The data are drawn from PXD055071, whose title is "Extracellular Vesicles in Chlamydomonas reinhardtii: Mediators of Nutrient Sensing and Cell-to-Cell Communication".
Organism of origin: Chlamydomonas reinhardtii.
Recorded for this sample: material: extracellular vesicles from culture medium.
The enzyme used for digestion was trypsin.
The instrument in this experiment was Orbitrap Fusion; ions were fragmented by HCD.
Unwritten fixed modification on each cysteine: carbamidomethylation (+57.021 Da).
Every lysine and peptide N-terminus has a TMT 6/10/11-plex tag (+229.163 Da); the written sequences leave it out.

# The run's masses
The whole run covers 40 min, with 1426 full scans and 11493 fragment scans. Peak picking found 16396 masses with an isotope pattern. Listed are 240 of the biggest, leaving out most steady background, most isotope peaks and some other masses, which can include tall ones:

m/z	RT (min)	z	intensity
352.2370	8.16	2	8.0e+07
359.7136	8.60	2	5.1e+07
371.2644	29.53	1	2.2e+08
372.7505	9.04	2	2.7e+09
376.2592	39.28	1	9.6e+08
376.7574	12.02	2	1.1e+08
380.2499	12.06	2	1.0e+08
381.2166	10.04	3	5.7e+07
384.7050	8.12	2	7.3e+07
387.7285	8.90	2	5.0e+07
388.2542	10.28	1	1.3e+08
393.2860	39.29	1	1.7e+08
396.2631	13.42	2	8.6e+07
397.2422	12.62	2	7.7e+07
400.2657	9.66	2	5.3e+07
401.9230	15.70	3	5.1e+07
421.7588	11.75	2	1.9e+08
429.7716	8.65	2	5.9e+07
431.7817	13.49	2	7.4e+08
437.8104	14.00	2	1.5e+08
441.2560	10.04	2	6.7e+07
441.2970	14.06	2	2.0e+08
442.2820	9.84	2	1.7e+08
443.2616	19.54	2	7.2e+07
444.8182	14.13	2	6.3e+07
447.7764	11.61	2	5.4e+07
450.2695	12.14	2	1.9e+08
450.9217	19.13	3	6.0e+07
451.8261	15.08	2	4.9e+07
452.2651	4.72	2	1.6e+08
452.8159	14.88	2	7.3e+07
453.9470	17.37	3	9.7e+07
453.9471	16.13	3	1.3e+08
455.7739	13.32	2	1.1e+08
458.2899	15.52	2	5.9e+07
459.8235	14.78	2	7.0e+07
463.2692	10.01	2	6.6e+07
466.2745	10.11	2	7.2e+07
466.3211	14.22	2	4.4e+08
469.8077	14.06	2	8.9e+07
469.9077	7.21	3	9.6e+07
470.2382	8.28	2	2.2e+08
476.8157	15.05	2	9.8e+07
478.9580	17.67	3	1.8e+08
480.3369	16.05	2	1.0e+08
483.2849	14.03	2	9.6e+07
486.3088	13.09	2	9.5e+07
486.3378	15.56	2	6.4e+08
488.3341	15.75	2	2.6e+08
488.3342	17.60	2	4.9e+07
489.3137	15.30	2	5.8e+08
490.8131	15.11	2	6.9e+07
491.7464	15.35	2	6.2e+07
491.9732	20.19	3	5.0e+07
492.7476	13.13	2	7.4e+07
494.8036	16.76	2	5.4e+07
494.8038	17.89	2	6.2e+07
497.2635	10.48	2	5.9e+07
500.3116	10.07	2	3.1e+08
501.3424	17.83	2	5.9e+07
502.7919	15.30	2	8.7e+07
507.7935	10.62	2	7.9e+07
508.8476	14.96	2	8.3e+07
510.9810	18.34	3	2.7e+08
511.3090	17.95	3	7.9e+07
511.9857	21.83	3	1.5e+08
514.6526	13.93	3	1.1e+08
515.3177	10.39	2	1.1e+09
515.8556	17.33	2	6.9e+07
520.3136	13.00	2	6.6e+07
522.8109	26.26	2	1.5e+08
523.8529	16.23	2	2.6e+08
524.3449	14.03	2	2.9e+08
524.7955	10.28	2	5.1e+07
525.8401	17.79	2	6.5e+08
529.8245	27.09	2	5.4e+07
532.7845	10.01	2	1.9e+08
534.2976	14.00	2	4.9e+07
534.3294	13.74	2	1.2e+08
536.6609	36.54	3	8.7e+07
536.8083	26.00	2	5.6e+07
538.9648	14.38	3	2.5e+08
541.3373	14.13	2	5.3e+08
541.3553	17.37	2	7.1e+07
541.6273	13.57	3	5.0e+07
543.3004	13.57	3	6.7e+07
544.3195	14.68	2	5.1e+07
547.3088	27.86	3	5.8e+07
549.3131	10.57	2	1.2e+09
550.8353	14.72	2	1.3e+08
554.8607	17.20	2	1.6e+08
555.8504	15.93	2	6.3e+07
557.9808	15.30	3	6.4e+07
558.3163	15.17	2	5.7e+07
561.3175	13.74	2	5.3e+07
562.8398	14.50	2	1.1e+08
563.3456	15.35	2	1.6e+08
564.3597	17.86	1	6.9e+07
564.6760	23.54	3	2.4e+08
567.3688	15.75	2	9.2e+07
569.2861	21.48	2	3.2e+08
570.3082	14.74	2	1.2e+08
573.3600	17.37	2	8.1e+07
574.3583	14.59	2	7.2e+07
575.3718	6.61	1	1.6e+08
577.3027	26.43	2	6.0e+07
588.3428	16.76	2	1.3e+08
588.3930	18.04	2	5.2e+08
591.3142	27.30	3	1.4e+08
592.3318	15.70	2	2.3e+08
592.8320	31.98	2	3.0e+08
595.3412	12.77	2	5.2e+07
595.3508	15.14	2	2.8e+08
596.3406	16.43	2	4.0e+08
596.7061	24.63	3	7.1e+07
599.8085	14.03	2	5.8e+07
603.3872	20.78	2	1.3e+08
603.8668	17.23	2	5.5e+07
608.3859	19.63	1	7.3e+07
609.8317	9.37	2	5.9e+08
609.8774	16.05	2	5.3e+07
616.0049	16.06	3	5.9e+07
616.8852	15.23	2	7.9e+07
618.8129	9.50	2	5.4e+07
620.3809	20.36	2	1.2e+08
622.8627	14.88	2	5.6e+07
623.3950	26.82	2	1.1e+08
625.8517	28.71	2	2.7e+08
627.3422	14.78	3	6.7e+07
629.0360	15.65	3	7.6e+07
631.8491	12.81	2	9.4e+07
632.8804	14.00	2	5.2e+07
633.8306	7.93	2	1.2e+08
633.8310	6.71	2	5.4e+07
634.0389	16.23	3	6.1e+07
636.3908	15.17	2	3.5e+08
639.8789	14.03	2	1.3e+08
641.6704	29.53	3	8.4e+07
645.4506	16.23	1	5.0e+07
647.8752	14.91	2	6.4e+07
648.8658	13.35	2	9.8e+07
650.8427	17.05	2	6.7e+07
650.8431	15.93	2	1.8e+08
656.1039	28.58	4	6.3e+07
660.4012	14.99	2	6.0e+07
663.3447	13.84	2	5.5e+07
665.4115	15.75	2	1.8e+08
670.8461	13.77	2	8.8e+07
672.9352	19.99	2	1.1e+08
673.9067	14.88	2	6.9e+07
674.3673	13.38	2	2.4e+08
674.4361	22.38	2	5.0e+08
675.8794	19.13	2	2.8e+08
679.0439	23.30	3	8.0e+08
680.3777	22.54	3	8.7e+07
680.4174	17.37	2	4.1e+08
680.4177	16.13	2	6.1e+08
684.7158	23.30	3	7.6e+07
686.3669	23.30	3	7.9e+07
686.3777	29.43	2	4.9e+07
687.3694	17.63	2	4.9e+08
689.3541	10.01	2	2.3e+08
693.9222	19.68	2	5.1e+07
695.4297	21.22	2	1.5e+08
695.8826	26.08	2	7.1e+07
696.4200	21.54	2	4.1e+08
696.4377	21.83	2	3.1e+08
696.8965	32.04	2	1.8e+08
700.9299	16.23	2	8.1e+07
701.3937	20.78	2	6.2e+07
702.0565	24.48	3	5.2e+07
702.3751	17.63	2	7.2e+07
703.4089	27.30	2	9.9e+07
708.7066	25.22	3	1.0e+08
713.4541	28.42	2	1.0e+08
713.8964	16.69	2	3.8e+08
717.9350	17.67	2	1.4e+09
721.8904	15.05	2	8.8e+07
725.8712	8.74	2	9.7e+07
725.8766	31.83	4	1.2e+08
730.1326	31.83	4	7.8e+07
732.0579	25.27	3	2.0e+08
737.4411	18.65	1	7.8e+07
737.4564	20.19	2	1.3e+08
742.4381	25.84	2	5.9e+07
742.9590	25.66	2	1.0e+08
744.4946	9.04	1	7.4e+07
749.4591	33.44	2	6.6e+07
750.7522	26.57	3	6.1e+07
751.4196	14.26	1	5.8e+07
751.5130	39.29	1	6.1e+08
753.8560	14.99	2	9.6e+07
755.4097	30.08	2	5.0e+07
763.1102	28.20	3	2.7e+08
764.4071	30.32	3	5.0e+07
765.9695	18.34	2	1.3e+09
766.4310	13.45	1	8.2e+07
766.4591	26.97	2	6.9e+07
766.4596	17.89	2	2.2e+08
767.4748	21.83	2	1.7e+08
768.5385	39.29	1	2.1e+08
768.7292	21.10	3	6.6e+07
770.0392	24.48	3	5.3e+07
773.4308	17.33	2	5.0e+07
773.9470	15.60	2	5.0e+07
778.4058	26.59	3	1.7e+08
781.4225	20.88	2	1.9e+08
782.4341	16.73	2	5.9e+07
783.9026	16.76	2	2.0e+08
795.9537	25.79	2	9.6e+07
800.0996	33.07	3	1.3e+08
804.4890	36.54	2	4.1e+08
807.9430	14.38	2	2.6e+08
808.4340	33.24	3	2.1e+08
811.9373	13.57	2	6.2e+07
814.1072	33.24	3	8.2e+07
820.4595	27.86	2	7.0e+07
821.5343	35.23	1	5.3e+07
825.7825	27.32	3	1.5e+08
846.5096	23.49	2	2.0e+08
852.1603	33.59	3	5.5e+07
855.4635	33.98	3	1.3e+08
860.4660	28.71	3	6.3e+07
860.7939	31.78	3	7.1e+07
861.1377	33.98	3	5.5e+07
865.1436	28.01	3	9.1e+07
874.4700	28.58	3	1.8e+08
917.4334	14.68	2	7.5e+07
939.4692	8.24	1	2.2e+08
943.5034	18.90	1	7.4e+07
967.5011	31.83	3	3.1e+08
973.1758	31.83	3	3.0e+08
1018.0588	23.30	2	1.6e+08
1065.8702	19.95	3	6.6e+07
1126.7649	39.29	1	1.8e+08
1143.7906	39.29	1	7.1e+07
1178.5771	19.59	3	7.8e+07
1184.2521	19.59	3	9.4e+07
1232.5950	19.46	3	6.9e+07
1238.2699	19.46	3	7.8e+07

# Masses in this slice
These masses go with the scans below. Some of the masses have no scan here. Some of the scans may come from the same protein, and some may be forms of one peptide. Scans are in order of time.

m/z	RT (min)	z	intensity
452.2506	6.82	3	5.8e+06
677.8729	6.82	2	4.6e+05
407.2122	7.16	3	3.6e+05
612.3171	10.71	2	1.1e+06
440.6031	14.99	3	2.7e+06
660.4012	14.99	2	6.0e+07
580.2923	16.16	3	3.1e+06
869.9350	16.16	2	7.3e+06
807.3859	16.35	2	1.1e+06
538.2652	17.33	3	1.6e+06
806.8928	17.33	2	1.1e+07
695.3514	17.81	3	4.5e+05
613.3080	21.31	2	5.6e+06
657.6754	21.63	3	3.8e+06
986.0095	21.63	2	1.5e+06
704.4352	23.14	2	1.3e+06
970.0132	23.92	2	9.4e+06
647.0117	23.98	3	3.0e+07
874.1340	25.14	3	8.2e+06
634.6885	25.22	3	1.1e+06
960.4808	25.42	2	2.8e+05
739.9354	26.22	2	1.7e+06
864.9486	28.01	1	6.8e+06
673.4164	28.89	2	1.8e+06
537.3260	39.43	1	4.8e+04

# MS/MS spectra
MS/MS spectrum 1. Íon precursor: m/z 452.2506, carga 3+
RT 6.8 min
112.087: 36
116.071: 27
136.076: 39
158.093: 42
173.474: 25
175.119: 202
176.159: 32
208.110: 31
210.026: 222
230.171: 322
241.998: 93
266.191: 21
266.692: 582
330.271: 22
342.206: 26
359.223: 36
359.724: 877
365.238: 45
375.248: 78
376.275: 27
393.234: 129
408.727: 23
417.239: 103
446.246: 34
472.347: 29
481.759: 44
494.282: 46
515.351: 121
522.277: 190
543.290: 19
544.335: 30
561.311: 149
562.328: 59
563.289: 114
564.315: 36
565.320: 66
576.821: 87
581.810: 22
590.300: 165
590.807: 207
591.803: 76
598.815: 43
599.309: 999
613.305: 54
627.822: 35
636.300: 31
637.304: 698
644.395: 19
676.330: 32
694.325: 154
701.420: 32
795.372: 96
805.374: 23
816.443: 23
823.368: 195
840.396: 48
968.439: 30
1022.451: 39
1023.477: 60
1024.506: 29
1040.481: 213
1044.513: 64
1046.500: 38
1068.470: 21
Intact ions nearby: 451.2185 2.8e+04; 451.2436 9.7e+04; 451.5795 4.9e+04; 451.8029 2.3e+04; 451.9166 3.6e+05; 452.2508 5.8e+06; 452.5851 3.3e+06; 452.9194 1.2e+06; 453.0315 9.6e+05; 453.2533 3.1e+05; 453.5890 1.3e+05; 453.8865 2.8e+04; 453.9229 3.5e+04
First choice: YEDGEKR
Confidence in the match: confident, 99%
Source protein: Large ribosomal subunit protein uL2c (rpl2, Q8HTL2)
Peak labels:
  175.119 y1
  266.692 y2^2
  359.724 y4^2
  417.239 y5^2
  481.759 y6^2
  393.234 b1
  522.277 b2
  637.304 b3
  694.325 b4
  823.368 b5
  158.093 y1-17
  515.351 y2-17
  644.395 y3-17
  701.420 y4-17
  816.443 y5-17
  408.727 y5-17^2
  581.810 b6-18^2
  365.238 a1
  494.282 a2
  795.372 a5
  446.246 parent-18^3
  112.087 imm. R-17
  136.076 imm. Y
  230.171 whole tag

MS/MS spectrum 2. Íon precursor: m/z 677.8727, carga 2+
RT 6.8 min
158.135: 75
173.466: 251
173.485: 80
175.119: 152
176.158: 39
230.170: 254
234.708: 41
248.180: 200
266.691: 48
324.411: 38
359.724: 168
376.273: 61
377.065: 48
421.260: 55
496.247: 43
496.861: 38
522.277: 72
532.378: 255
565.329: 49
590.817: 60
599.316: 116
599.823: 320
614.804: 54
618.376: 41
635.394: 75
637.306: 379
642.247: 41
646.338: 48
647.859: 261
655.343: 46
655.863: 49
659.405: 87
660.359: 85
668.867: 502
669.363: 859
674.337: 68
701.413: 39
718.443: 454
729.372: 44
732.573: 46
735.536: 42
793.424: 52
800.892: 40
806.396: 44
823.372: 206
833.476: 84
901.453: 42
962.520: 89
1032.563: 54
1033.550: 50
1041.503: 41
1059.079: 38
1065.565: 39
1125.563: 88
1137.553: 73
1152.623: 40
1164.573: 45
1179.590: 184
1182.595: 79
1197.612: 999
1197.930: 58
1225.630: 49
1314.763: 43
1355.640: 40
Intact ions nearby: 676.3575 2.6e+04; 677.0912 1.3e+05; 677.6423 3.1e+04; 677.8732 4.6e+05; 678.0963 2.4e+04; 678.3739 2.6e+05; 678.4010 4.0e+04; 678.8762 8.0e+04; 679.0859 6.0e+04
Same neutral mass as scan 1, in a different charge state and at about the same time. The peaks in common include that scan's b2, b3, b5, y1 and y4^2.
First choice: YEDGEKR
Confidence in the match: probable, 90%
Source protein: Large ribosomal subunit protein uL2c (rpl2, Q8HTL2)
Peak labels:
  175.119 y1
  532.378 y2
  718.443 y4
  359.724 y4^2
  833.476 y5
  962.520 y6
  522.277 b2
  637.306 b3
  823.372 b5
  590.817 b6^2
  701.413 y4-17
  668.867 parent-18^2
  669.363 parent-17^2
  230.170 whole tag

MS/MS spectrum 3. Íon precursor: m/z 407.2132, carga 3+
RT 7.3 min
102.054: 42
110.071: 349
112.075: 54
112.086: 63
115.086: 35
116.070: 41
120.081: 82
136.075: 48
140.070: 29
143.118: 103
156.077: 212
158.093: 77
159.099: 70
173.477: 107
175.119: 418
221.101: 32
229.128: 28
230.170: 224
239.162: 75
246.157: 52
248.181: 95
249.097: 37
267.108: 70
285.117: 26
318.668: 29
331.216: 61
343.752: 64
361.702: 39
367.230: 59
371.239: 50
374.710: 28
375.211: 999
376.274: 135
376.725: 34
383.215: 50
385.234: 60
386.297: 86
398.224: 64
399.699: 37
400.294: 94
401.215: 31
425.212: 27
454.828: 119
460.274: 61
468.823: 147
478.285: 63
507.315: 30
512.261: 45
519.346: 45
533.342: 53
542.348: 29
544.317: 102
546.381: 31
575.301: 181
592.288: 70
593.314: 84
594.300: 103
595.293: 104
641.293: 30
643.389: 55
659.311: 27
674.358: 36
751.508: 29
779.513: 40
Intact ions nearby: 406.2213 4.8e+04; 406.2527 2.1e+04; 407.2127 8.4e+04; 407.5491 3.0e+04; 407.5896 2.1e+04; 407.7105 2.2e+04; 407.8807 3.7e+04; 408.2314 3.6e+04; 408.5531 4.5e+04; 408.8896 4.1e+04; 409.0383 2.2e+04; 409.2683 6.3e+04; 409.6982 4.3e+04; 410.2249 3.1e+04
First choice: TFTEEHAR
Confidence in the match: probable, 95%
Source protein: DUF218 domain-containing protein (CHLRE_02g116000v5, A0A2K3E3D3)
Peak labels:
  175.119 y1
  246.157 y2
  383.215 y3
  512.261 y4
  641.293 y5
  331.216 b1
  478.285 b2
  158.093 y1-17
  229.128 y2-17
  460.274 b2-18
  401.215 parent-18^3
  102.054 imm. E
  110.071 imm. H
  112.086 imm. R-17
  120.081 imm. F
  230.170 whole tag

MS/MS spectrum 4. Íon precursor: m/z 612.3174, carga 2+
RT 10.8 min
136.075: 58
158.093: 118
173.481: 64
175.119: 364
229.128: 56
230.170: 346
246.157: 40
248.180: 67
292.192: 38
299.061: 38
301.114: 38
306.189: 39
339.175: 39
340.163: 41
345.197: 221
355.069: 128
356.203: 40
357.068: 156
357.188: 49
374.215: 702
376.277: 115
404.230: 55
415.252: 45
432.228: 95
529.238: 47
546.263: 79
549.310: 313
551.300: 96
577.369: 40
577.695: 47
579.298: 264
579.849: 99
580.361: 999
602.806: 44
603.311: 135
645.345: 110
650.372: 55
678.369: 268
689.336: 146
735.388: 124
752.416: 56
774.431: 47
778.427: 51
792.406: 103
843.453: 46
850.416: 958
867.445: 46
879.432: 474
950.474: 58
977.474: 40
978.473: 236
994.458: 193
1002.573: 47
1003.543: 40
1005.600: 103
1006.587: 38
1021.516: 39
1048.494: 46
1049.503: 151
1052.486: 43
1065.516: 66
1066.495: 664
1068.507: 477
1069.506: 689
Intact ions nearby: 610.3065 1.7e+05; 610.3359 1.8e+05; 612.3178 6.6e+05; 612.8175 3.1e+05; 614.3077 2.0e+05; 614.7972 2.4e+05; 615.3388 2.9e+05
First choice: DSFVGDQAR
Confidence in the match: confident, 99%
Source protein: Kinesin-like protein (CHLRE_09g386700v5, A0A2K3DCE9)
Peak labels:
  175.119 y1
  246.157 y2
  374.215 y3
  546.263 y5
  792.406 y7
  879.432 y8
  345.197 b1
  432.228 b2
  579.298 b3
  678.369 b4
  735.388 b5
  850.416 b6
  978.473 b7
  1049.503 b8
  158.093 y1-17
  229.128 y2-17
  356.203 y3-18
  357.188 y3-17
  529.238 y5-17
  551.300 a3
  650.372 a4
  950.474 a7
  1021.516 a8
  603.311 parent-18^2
  301.114 int GDQ
  230.170 whole tag

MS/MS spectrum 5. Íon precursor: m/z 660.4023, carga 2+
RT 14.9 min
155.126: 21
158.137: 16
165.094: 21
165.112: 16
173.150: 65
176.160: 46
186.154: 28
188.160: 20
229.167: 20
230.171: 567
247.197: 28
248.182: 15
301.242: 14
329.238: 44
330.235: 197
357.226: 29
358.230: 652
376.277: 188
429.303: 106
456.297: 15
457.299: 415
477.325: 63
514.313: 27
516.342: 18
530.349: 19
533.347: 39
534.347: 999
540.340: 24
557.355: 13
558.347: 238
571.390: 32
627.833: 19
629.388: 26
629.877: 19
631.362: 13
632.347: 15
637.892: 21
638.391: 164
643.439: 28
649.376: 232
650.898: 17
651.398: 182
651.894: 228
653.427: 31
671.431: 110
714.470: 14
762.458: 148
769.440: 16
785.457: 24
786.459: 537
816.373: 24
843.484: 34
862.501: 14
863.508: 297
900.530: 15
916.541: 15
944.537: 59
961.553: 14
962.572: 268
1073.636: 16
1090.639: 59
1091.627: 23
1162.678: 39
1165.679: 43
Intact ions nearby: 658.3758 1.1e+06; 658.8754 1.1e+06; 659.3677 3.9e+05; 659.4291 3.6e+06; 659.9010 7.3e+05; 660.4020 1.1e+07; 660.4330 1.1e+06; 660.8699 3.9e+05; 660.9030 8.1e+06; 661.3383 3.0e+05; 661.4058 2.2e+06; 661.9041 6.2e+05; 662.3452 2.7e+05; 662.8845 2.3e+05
First choice: QVTLDGTK
Confidence in the match: confident, 99%
Source protein: Pherophorin domain-containing protein (CHLRE_17g710300v5, A0A2K3CPL3)
Peak labels:
  376.277 y1
  477.325 y2
  534.347 y3
  649.376 y4
  762.458 y5
  863.508 y6
  962.572 y7
  358.230 b1
  457.299 b2
  558.347 b3
  671.431 b4
  786.459 b5
  843.484 b6
  944.537 b7
  516.342 y3-18
  631.362 y4-18
  632.347 y4-17
  540.340 b3-18
  653.427 b4-18
  769.440 b5-17
  330.235 a1
  429.303 a2
  530.349 a3
  643.439 a4
  651.398 parent-18^2
  651.894 parent-17^2
  230.171 whole tag

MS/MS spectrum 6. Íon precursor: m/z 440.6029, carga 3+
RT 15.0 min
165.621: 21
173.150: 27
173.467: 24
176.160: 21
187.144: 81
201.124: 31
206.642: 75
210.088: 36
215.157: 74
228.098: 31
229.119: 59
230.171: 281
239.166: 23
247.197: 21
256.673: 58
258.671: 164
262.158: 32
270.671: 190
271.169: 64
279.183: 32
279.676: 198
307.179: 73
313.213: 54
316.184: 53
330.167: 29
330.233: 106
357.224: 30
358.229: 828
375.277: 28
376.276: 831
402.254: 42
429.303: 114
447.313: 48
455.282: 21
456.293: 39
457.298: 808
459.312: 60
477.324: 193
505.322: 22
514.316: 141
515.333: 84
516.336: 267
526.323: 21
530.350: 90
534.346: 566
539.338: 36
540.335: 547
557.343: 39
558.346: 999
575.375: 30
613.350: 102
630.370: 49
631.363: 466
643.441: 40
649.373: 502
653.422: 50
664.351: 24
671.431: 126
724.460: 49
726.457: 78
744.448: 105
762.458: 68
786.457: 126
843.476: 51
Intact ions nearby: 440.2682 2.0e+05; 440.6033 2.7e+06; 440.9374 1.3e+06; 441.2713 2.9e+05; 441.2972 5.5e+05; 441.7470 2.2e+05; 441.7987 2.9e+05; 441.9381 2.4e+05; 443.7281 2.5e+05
The same neutral mass as scan 5, at another charge and at about the same time. The peaks in common include that scan's b4, b5, b6, y1, y2, y3, y4 and y5.
First choice: QVTLDGTK
Confidence in the match: confident, 99%
Source protein: Pherophorin domain-containing protein (CHLRE_17g710300v5, A0A2K3CPL3)
Peak labels:
  376.276 y1
  477.324 y2
  239.166 y2^2
  534.346 y3
  649.373 y4
  762.458 y5
  358.229 b1
  457.298 b2
  558.346 b3
  671.431 b4
  786.457 b5
  843.476 b6
  459.312 y2-18
  516.336 y3-18
  258.671 y3-18^2
  631.363 y4-18
  316.184 y4-18^2
  744.448 y5-18
  540.335 b3-18
  653.422 b4-18
  330.233 a1
  429.303 a2
  530.350 a3
  201.124 int VT
  229.119 int LD
  330.167 int TLD
  230.171 whole tag

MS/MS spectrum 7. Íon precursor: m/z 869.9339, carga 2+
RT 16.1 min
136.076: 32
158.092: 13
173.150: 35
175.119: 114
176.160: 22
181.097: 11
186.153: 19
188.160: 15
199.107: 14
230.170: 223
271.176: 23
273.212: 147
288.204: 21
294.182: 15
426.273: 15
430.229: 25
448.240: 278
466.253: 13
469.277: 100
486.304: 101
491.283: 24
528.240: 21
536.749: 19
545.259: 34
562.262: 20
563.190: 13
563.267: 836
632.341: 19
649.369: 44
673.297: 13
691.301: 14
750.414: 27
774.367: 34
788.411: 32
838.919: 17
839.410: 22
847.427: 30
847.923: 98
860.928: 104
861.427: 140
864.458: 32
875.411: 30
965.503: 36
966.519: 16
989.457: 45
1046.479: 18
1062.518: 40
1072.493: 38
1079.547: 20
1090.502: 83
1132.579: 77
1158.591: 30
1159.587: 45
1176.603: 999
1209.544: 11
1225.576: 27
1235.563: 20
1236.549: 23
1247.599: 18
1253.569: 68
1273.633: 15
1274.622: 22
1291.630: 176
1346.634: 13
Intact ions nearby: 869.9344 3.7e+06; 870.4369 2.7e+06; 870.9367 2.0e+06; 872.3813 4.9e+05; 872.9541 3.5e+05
First choice: W[Dioxidation]DPNTNTYPTLR
Confidence in the match: probable, 90%
Source protein: Pherophorin domain-containing protein (CHLRE_17g710300v5, A0A2K3CPL3)
Peak labels:
  175.119 y1
  288.204 y2
  486.304 y4
  649.369 y5
  750.414 y6
  864.458 y7
  965.503 y8
  1079.547 y9
  1176.603 y10
  1291.630 y11
  448.240 b1
  563.267 b2
  774.367 b4
  875.411 b5
  989.457 b6
  1090.502 b7
  1253.569 b8
  158.092 y1-17
  271.176 y2-17
  469.277 y4-17
  632.341 y5-17
  847.427 y7-17
  1062.518 y9-17
  1158.591 y10-18
  1159.587 y10-17
  545.259 b2-18
  1072.493 b7-18
  1235.563 b8-18
  1236.549 b8-17
  1225.576 a8
  860.928 parent-18^2
  861.427 parent-17^2
  181.097 int PT-18
  199.107 int PT
  528.240 int PNTNT
  691.301 int PNTNTY
  136.076 imm. Y
  230.170 whole tag

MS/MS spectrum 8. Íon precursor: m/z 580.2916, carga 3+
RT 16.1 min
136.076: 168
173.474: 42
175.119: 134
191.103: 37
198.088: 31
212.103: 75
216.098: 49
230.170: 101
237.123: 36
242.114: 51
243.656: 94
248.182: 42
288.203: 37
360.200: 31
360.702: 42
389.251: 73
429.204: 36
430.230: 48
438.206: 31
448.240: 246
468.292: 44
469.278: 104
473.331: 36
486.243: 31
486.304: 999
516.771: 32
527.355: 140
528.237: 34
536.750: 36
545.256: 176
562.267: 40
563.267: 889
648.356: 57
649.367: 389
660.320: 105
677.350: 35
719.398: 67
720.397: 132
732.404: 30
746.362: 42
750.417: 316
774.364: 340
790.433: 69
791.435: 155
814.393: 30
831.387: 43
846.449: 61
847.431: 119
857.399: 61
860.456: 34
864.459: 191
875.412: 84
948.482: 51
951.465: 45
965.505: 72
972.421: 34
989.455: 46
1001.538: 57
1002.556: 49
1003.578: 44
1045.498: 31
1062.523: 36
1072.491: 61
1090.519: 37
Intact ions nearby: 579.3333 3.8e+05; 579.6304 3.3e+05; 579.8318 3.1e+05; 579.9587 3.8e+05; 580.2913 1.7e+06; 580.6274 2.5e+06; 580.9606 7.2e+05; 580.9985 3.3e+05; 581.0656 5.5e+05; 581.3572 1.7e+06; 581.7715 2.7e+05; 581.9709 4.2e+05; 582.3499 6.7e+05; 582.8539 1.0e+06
The same neutral mass as scan 7, at another charge and at about the same time. The peaks in common include scan 7's b6, y1, y2, y4, y5, y6, y7 and y8.
First choice: W[Dioxidation]DPNTNTYPTLR
Confidence in the match: probable, 90%
Source protein: Pherophorin domain-containing protein (CHLRE_17g710300v5, A0A2K3CPL3)
Peak labels:
  175.119 y1
  288.203 y2
  389.251 y3
  486.304 y4
  243.656 y4^2
  649.367 y5
  750.417 y6
  864.459 y7
  965.505 y8
  448.240 b1
  563.267 b2
  660.320 b3
  774.364 b4
  875.412 b5
  989.455 b6
  468.292 y4-18
  469.278 y4-17
  732.404 y6-18
  846.449 y7-18
  847.431 y7-17
  948.482 y8-17
  1062.523 y9-17
  545.256 b2-18
  857.399 b5-18
  972.421 b6-17
  1072.491 b7-18
  198.088 int NT-18
  212.103 int PN
  216.098 int NT
  136.076 imm. Y
  230.170 whole tag

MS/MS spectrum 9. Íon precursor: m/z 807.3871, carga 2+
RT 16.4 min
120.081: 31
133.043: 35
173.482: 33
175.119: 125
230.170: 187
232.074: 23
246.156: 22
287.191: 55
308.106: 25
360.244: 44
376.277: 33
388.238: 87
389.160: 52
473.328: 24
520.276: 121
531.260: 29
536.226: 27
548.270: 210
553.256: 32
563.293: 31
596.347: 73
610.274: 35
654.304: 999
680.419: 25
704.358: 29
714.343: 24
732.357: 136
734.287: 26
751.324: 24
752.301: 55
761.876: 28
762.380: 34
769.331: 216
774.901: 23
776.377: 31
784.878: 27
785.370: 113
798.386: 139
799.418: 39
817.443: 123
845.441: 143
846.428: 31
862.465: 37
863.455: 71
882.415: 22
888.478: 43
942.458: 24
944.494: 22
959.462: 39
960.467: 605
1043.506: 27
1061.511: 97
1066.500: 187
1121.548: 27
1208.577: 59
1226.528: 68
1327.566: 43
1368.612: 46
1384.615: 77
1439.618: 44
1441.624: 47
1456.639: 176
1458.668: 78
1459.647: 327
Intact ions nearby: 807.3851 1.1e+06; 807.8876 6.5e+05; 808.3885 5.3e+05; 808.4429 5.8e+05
First choice: GTCPSLN[Deamidated]TFCAR
Confidence in the match: confident, 99%
Source protein: Pherophorin domain-containing protein (CHLRE_17g710300v5, A0A2K3CPL3)
Peak labels:
  175.119 y1
  246.156 y2
  553.256 y4
  654.304 y5
  769.331 y6
  882.415 y7
  1066.500 y9
  1226.528 y10
  1327.566 y11
  287.191 b1
  388.238 b2
  548.270 b3
  732.357 b5
  845.441 b6
  960.467 b7
  1061.511 b8
  1208.577 b9
  1368.612 b10
  389.160 y3-17
  536.226 y4-17
  751.324 y6-18
  752.301 y6-17
  714.343 b5-18
  942.458 b7-18
  1043.506 b8-18
  360.244 a2
  520.276 a3
  704.358 a5
  817.443 a6
  798.386 parent-18^2
  232.074 int CA
  308.106 int FC
  120.081 imm. F
  133.043 imm. C(cam)
  230.170 whole tag

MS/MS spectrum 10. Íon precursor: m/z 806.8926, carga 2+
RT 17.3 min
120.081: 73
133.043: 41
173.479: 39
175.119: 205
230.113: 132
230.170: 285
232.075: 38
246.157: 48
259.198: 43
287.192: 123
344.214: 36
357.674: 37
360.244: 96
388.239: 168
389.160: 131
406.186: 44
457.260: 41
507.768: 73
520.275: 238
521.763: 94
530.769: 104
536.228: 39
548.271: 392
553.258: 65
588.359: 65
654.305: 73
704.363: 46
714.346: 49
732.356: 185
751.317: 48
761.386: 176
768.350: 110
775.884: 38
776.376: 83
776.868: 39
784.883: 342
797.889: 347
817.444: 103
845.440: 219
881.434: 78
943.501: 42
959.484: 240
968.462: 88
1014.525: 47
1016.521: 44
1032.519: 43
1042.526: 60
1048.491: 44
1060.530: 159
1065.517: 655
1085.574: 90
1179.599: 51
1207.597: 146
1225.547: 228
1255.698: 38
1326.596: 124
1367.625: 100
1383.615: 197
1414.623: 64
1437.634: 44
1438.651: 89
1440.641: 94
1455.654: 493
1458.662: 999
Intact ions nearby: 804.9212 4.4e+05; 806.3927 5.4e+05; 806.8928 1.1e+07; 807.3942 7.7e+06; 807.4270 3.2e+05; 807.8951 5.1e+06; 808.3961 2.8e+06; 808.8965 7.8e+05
Compared with scan 9, this peptide measures about 0.99 Da lighter. Recurring here: scan 9's b2, b3, b5, b6, y1, y2, y4 and y5. Moved by the same mass: scan 9's b7 to 959.484, b8 to 1060.530, b9 to 1207.597, b10 to 1367.625, y6 to 768.350.
First choice: GTCPSLNTFCAR
Confidence in the match: confident, 99%
Source protein: Pherophorin domain-containing protein (CHLRE_17g710300v5, A0A2K3CPL3)
Peak labels:
  175.119 y1
  246.157 y2
  406.186 y3
  553.258 y4
  654.305 y5
  768.350 y6
  881.434 y7
  968.462 y8
  1065.517 y9
  1225.547 y10
  1326.596 y11
  287.192 b1
  388.239 b2
  548.271 b3
  732.356 b5
  845.440 b6
  959.484 b7
  1060.530 b8
  1207.597 b9
  1367.625 b10
  1438.651 b11
  389.160 y3-17
  536.228 y4-17
  751.317 y6-17
  1048.491 y9-17
  714.346 b5-18
  1042.526 b8-18
  259.198 a1
  360.244 a2
  520.275 a3
  704.363 a5
  817.444 a6
  1179.599 a9
  797.889 parent-18^2
  232.075 int CA
  120.081 imm. F
  133.043 imm. C(cam)
  230.170 whole tag

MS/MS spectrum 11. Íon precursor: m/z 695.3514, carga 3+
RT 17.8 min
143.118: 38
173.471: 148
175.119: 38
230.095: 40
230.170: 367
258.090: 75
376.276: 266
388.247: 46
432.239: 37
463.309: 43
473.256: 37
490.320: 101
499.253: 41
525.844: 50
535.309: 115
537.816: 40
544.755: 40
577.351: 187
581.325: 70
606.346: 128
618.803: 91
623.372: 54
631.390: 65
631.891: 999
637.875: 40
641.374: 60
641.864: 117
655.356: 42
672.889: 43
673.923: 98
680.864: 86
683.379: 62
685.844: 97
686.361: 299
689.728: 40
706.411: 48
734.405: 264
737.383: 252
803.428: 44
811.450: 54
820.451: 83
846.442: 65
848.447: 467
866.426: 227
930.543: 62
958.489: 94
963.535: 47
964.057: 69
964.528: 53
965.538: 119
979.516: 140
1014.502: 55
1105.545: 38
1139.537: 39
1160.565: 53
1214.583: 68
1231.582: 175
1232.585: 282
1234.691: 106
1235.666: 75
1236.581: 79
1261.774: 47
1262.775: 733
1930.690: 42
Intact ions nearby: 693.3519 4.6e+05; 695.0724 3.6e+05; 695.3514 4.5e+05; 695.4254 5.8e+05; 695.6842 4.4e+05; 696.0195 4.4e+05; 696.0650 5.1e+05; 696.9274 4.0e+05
First choice: TGFAQNPCLECSNK
Confidence in the match: confident, 99%
Source protein: Peptidase C14 caspase domain-containing protein (CHLRE_03g184700v5, A8IRH4)
Peak labels:
  376.276 y1
  490.320 y2
  577.351 y3
  737.383 y4
  866.426 y5
  979.516 y6
  1139.537 y7
  618.803 y8^2
  535.309 b3
  606.346 b4
  734.405 b5
  848.447 b6
  706.411 a5
  820.451 a6
  230.170 whole tag

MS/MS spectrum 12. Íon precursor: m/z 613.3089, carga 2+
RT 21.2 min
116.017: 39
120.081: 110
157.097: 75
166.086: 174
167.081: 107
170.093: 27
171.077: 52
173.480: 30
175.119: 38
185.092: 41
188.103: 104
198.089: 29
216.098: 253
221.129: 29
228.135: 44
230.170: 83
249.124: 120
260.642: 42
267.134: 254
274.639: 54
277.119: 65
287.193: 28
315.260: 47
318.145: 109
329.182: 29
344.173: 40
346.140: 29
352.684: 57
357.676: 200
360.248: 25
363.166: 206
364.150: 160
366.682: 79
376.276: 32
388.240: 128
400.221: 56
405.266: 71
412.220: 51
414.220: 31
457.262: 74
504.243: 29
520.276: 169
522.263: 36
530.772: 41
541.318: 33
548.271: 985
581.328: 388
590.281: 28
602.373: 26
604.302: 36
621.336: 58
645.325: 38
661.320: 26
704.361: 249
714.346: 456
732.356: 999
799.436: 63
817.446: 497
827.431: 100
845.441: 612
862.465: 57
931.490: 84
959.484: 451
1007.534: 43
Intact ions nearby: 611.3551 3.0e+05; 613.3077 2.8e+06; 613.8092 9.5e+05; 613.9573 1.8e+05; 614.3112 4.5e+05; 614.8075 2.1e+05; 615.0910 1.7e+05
Against scan 10, this peptide measures about 387.17 Da lighter. Recurring here: that scan's b1, b2, b3, b5, b6 and b7. Shifted by that mass: scan 10's y4 to 166.086 (y1 here), y5 to 267.134 (y2 here).
First choice: GTCPSLNTF
Confidence in the match: confident, 99%
Source protein: Pherophorin domain-containing protein (CHLRE_17g710300v5, A0A2K3CPL3)
Peak labels:
  166.086 y1
  267.134 y2
  287.193 b1
  388.240 b2
  548.271 b3
  645.325 b4
  732.356 b5
  845.441 b6
  959.484 b7
  249.124 y2-18
  363.166 y3-18
  364.150 y3-17
  661.320 y6-17
  714.346 b5-18
  827.431 b6-18
  360.248 a2
  520.276 a3
  704.361 a5
  817.446 a6
  931.490 a7
  604.302 parent-18^2
  157.097 int PS-28
  167.081 int PS-18
  185.092 int PS
  188.103 int NT-28
  198.089 int NT-18
  216.098 int NT
  228.135 int LN
  329.182 int LNT
  412.220 int PSLN
  120.081 imm. F
  230.170 whole tag

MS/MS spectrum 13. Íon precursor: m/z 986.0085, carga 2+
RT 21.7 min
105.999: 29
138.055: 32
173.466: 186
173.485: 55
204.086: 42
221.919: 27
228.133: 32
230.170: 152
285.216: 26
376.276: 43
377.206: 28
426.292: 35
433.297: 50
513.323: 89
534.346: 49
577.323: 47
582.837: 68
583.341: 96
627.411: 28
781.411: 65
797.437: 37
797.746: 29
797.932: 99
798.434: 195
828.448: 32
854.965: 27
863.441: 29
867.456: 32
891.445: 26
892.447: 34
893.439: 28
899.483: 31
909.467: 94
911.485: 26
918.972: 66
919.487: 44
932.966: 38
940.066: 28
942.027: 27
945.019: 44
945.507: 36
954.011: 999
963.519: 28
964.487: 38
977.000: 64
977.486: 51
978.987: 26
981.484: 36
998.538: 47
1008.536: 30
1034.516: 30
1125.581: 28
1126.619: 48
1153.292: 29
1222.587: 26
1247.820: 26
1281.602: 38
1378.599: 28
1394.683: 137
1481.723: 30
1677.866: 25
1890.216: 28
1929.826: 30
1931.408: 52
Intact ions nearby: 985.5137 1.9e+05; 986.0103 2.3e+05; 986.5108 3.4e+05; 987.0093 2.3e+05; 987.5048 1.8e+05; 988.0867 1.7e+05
First choice: M[Oxidation]LSPW[Dioxidation]AVQSCTGK
Confidence in the match: probable, 85%
Source protein: Pherophorin domain-containing protein (CHLRE_17g710300v5, A0A2K3CPL3)
Peak labels:
  376.276 y1
  433.297 y2
  534.346 y3
  781.411 y5
  909.467 y6
  1008.536 y7
  1394.683 y10
  1481.723 y11
  377.206 b1
  577.323 b3
  892.447 b5
  426.292 b2-64
  513.323 b3-64
  828.448 b5-64
  899.483 b6-64
  954.011 parent-64^2
  977.000 parent-18^2
  977.486 parent-17^2
  230.170 whole tag

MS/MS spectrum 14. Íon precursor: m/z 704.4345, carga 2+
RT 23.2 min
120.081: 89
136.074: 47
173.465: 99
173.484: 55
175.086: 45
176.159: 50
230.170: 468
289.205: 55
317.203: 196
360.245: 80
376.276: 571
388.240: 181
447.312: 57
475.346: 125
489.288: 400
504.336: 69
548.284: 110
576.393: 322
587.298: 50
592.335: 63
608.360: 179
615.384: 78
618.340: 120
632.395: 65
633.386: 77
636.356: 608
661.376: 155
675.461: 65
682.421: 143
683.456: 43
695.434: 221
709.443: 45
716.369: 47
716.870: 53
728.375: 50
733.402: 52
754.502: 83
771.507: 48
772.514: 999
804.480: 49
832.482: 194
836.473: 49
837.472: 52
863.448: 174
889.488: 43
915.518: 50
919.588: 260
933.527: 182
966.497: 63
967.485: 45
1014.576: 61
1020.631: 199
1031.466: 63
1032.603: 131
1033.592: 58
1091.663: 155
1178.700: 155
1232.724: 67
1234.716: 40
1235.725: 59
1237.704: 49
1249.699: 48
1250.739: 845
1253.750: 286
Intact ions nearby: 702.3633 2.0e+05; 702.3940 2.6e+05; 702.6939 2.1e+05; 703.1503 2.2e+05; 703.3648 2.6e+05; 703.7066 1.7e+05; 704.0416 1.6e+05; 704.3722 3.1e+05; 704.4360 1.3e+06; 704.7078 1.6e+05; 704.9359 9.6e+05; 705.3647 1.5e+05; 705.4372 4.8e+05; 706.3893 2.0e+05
First choice: SATFPVTVK
Confidence in the match: confident, 99%
Source protein: RNA helicase (CHLRE_04g223850v5, A8IT25)
Peak labels:
  376.276 y1
  475.346 y2
  576.393 y3
  675.461 y4
  772.514 y5
  919.588 y6
  1020.631 y7
  1091.663 y8
  317.203 b1
  388.240 b2
  489.288 b3
  636.356 b4
  832.482 b6
  933.527 b7
  1032.603 b8
  754.502 y5-18
  618.340 b4-18
  915.518 b7-18
  1014.576 b8-18
  289.205 a1
  360.245 a2
  608.360 a4
  804.480 a6
  695.434 parent-18^2
  120.081 imm. F
  230.170 whole tag

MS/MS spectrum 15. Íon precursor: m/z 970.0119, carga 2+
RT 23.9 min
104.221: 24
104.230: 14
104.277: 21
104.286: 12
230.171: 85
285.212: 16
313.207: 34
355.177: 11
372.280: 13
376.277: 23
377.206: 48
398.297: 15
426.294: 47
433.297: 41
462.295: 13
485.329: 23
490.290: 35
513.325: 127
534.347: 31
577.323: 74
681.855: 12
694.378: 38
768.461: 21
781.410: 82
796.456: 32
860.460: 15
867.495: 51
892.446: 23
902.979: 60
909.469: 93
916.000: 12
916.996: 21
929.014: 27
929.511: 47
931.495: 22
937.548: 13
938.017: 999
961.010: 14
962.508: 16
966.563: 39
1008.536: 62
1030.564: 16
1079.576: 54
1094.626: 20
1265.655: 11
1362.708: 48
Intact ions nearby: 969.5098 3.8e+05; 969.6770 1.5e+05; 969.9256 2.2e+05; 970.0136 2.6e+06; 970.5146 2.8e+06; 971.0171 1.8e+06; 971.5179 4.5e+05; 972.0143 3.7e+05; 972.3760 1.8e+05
Relative to scan 13, this peptide measures about 31.99 Da lighter. Shared peaks include scan 13's b1, b3, y1, y2, y3, y5, y6 and y7. Shifted by that mass: that scan's b5 to 860.460, y10 to 1362.708.
First choice: M[Oxidation]LSPWAVQSCTGK
Confidence in the match: confident, 99%
Source protein: Pherophorin domain-containing protein (CHLRE_17g710300v5, A0A2K3CPL3)
Peak labels:
  376.277 y1
  433.297 y2
  534.347 y3
  694.378 y4
  781.410 y5
  909.469 y6
  1008.536 y7
  1079.576 y8
  1265.655 y9
  1362.708 y10
  681.855 y10^2
  377.206 b1
  490.290 b2
  577.323 b3
  860.460 b5
  931.495 b6
  1030.564 b7
  892.446 y6-17
  426.294 b2-64
  513.325 b3-64
  796.456 b5-64
  867.495 b6-64
  966.563 b7-64
  1094.626 b8-64
  462.295 a2
  938.017 parent-64^2
  961.010 parent-18^2
  355.177 int PWA
  230.171 whole tag

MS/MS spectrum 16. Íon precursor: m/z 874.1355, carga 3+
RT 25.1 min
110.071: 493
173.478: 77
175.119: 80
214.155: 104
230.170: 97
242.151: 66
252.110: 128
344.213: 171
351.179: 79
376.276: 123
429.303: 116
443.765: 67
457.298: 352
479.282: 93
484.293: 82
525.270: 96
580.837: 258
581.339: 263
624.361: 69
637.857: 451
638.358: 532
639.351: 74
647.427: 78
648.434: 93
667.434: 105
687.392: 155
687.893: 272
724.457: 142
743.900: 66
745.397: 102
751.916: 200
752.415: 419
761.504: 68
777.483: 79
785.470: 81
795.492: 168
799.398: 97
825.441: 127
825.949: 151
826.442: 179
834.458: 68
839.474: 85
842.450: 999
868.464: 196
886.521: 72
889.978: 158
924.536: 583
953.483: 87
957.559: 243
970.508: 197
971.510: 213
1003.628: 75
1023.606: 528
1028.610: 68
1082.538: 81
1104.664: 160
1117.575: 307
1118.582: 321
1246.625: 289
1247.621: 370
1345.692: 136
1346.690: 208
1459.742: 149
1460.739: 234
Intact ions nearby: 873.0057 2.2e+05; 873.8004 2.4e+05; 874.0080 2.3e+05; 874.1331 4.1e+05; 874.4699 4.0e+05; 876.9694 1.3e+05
First choice: NIPLGAEVHNVEFQPGSGGQLAR isolated at M+1
Confidence in the match: confident, 99%
Source protein: Large ribosomal subunit protein uL2c (rpl2, Q8HTL2)
Peak labels:
  175.119 y1
  745.397 y8
  842.450 y9
  970.508 y10
  1117.575 y11
  1246.625 y12
  1345.692 y13
  1459.742 y14
  344.213 b1
  457.298 b2
  667.434 b4
  724.457 b5
  795.492 b6
  924.536 b7
  1023.606 b8
  580.837 b9^2
  637.857 b10^2
  687.392 b11^2
  751.916 b12^2
  825.441 b13^2
  953.483 y10-17
  777.483 b6-18
  429.303 a2
  214.155 int QL-28
  242.151 int QL
  252.110 int HN
  351.179 int VHN
  110.071 imm. H
  230.170 whole tag
  581.339 b9^2 iso1
  638.358 b10^2 iso1
  687.893 b11^2 iso1
  752.415 b12^2 iso1
  825.949 b13^2 iso1
  971.510 y10 iso1
  1118.582 y11 iso1
  1247.621 y12 iso1
  1346.690 y13 iso1
  1460.739 y14 iso1

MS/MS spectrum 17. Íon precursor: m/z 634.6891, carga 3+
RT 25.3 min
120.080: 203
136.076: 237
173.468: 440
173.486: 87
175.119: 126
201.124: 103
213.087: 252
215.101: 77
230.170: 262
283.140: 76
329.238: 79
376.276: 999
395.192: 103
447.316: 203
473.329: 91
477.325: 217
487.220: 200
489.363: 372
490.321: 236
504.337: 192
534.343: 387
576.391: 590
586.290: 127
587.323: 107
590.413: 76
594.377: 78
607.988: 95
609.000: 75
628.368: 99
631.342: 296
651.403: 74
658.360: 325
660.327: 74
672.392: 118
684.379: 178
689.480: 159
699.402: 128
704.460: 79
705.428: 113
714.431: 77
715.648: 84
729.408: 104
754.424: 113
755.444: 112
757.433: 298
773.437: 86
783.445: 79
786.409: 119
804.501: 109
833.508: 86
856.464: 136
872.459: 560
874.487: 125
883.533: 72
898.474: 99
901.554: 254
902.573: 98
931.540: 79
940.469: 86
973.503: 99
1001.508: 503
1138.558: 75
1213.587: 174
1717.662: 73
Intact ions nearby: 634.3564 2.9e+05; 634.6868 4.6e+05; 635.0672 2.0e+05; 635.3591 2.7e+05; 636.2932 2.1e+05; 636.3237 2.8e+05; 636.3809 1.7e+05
First choice: VEEAVDEPDLSLK
Confidence in the match: confident, 99%
Source protein: RNA helicase (CHLRE_06g306850v5, A0A2K3DRJ8)
Peak labels:
  376.276 y1
  489.363 y2
  576.391 y3
  689.480 y4
  804.501 y5
  901.554 y6
  329.238 b1
  587.323 b3
  658.360 b4
  757.433 b5
  872.459 b6
  1001.508 b7
  1213.587 b9
  973.503 a7
  201.124 int LS
  213.087 int PD
  215.101 int VD
  230.170 whole tag

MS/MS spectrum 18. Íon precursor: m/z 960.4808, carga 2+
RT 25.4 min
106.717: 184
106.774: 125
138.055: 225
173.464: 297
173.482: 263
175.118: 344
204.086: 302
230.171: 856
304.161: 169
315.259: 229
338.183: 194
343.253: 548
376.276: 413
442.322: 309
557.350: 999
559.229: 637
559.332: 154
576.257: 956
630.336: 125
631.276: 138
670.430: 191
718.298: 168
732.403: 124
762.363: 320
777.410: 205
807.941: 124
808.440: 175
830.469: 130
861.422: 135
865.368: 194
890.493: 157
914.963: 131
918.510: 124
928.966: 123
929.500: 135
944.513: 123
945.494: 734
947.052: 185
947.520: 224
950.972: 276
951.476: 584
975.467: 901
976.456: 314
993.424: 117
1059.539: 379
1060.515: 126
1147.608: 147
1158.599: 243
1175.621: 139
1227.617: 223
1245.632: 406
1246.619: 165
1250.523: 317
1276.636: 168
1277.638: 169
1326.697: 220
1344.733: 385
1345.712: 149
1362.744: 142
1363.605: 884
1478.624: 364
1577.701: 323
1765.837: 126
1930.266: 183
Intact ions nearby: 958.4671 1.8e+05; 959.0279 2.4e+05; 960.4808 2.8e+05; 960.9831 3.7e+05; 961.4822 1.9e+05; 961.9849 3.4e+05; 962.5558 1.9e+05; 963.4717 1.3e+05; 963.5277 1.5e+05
First choice: LVDLCDNVSVPGSCR
Confidence in the match: confident, 99%
Source protein: Pherophorin domain-containing protein (CHLRE_17g710300v5, A0A2K3CPL3)
Peak labels:
  175.118 y1
  576.257 y5
  762.363 y7
  861.422 y8
  975.467 y9
  1250.523 y11
  1363.605 y12
  1478.624 y13
  1577.701 y14
  343.253 b1
  442.322 b2
  557.350 b3
  670.430 b4
  830.469 b5
  945.494 b6
  1059.539 b7
  1158.599 b8
  1245.632 b9
  559.229 y5-17
  1227.617 b9-18
  1326.697 b10-18
  315.259 a1
  951.476 parent-18^2
  230.171 whole tag

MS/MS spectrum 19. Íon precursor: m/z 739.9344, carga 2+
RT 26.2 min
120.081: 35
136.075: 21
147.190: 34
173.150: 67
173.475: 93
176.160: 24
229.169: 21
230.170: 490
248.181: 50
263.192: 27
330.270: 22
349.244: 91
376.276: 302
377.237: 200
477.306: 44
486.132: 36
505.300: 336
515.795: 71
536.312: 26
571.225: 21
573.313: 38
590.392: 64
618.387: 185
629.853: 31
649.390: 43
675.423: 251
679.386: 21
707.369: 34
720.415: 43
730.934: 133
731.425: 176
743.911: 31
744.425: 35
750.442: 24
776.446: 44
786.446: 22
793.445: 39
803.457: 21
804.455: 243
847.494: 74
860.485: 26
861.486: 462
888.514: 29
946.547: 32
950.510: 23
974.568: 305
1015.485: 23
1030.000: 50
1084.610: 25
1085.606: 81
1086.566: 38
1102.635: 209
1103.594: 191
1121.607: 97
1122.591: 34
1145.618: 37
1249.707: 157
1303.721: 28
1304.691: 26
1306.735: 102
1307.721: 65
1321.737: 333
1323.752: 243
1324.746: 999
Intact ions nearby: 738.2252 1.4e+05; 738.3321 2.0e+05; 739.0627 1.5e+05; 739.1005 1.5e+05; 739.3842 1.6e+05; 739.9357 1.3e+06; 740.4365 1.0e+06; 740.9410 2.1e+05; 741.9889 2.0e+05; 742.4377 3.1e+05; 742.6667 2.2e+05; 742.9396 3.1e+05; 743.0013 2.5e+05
First choice: FQLGEGLEK
Confidence in the match: probable, 95%
Source protein: Polyprotein of EF-Ts, chloroplastic (PETs, A8J637)
Peak labels:
  376.276 y1
  675.423 y4
  861.486 y6
  1102.635 y8
  377.237 b1
  505.300 b2
  618.387 b3
  804.455 b5
  974.568 b7
  1103.594 b8
  1084.610 y8-18
  1085.606 y8-17
  786.446 b5-18
  1086.566 b8-17
  349.244 a1
  477.306 a2
  590.392 a3
  730.934 parent-18^2
  731.425 parent-17^2
  120.081 imm. F
  230.170 whole tag

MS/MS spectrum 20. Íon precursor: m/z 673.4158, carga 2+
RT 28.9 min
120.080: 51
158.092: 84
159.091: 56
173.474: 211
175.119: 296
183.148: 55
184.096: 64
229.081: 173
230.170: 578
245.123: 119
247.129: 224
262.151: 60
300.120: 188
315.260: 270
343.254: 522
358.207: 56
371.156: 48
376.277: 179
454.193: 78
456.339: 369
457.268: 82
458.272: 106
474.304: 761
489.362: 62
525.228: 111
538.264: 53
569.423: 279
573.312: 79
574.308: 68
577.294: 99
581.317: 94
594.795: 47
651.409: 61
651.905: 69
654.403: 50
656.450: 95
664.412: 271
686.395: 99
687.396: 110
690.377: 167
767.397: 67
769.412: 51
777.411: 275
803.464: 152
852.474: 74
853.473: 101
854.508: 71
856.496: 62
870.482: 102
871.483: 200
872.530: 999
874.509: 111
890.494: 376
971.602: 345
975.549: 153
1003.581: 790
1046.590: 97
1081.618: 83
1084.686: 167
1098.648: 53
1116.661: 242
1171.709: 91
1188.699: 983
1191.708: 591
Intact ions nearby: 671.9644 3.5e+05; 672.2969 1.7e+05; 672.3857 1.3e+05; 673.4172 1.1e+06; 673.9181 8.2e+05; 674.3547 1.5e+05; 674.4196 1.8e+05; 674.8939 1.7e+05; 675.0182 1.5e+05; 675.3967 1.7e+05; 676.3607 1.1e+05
First choice: ILISTDVLSR
Confidence in the match: confident, 99%
Source protein: RNA helicase (CHLRE_06g306850v5, A0A2K3DRJ8)
Peak labels:
  175.119 y1
  262.151 y2
  474.304 y4
  690.377 y6
  777.411 y7
  890.494 y8
  1003.581 y9
  343.254 b1
  456.339 b2
  569.423 b3
  656.450 b4
  872.530 b6
  971.602 b7
  1084.686 b8
  1171.709 b9
  158.092 y1-17
  245.123 y2-17
  358.207 y3-17
  315.260 a1
  664.412 parent-18^2
  230.170 whole tag

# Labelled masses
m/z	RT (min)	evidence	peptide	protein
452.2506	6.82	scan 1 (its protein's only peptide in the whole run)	YEDGEKR	rpl2 (rests on one peptide)
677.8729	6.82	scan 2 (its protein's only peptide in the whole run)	YEDGEKR	rpl2 (rests on one peptide)
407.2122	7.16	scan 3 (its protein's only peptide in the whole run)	TFTEEHAR	DUF218 domain-containing protein (A0A2K3E3D3) (rests on one peptide)
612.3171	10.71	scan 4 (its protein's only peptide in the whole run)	DSFVGDQAR	Kinesin-like protein (A0A2K3DCE9) (rests on one peptide)
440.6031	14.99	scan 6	QVTLDGTK	Pherophorin domain-containing protein (A0A2K3CPL3)
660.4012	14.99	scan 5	QVTLDGTK	Pherophorin domain-containing protein (A0A2K3CPL3)
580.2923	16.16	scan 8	W[Dioxidation]DPNTNTYPTLR	Pherophorin domain-containing protein (A0A2K3CPL3)
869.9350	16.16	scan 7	W[Dioxidation]DPNTNTYPTLR	Pherophorin domain-containing protein (A0A2K3CPL3)
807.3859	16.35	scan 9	GTCPSLN[Deamidated]TFCAR	Pherophorin domain-containing protein (A0A2K3CPL3)
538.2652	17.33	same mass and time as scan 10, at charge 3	GTCPSLNTFCAR	Pherophorin domain-containing protein (A0A2K3CPL3)
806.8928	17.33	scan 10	GTCPSLNTFCAR	Pherophorin domain-containing protein (A0A2K3CPL3)
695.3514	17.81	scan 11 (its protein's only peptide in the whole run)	TGFAQNPCLECSNK	Peptidase C14 caspase domain-containing protein (A8IRH4) (rests on one peptide)
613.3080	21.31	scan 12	GTCPSLNTF	Pherophorin domain-containing protein (A0A2K3CPL3)
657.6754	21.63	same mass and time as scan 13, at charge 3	M[Oxidation]LSPW[Dioxidation]AVQSCTGK	Pherophorin domain-containing protein (A0A2K3CPL3)
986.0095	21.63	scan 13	M[Oxidation]LSPW[Dioxidation]AVQSCTGK	Pherophorin domain-containing protein (A0A2K3CPL3)
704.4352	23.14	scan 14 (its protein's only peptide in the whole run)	SATFPVTVK	RNA helicase (A8IT25) (rests on one peptide)
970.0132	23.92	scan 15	M[Oxidation]LSPWAVQSCTGK	Pherophorin domain-containing protein (A0A2K3CPL3)
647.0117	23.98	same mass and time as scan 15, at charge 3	M[Oxidation]LSPWAVQSCTGK	Pherophorin domain-containing protein (A0A2K3CPL3)
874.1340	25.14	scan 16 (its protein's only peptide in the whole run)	NIPLGAEVHNVEFQPGSGGQLAR isolated at M+1	rpl2 (rests on one peptide)
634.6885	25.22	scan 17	VEEAVDEPDLSLK	RNA helicase (A0A2K3DRJ8)
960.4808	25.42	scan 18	LVDLCDNVSVPGSCR	Pherophorin domain-containing protein (A0A2K3CPL3)
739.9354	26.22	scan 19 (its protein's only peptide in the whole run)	FQLGEGLEK	PETs (rests on one peptide)
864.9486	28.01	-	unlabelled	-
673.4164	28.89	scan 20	ILISTDVLSR	RNA helicase (A0A2K3DRJ8)
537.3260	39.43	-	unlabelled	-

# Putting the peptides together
- Scans 1, 2 and 16: 2 peptides of Large ribosomal subunit protein uL2c (rpl2, Q8HTL2). These scans cover residues 98-104 and 136-158 of its 278 residues.
- Scans 5, 6, 7, 8, 9, 10, 12, 13, 15 and 18: 6 peptides of Pherophorin domain-containing protein (CHLRE_17g710300v5, A0A2K3CPL3). These scans cover residues 182-196, 346-370, 676-683 and 720-731 of its 763 residues.
- Scans 17 and 20: 2 peptides of RNA helicase (CHLRE_06g306850v5, A0A2K3DRJ8). These scans cover residues 67-79 and 407-416 of its 504 residues.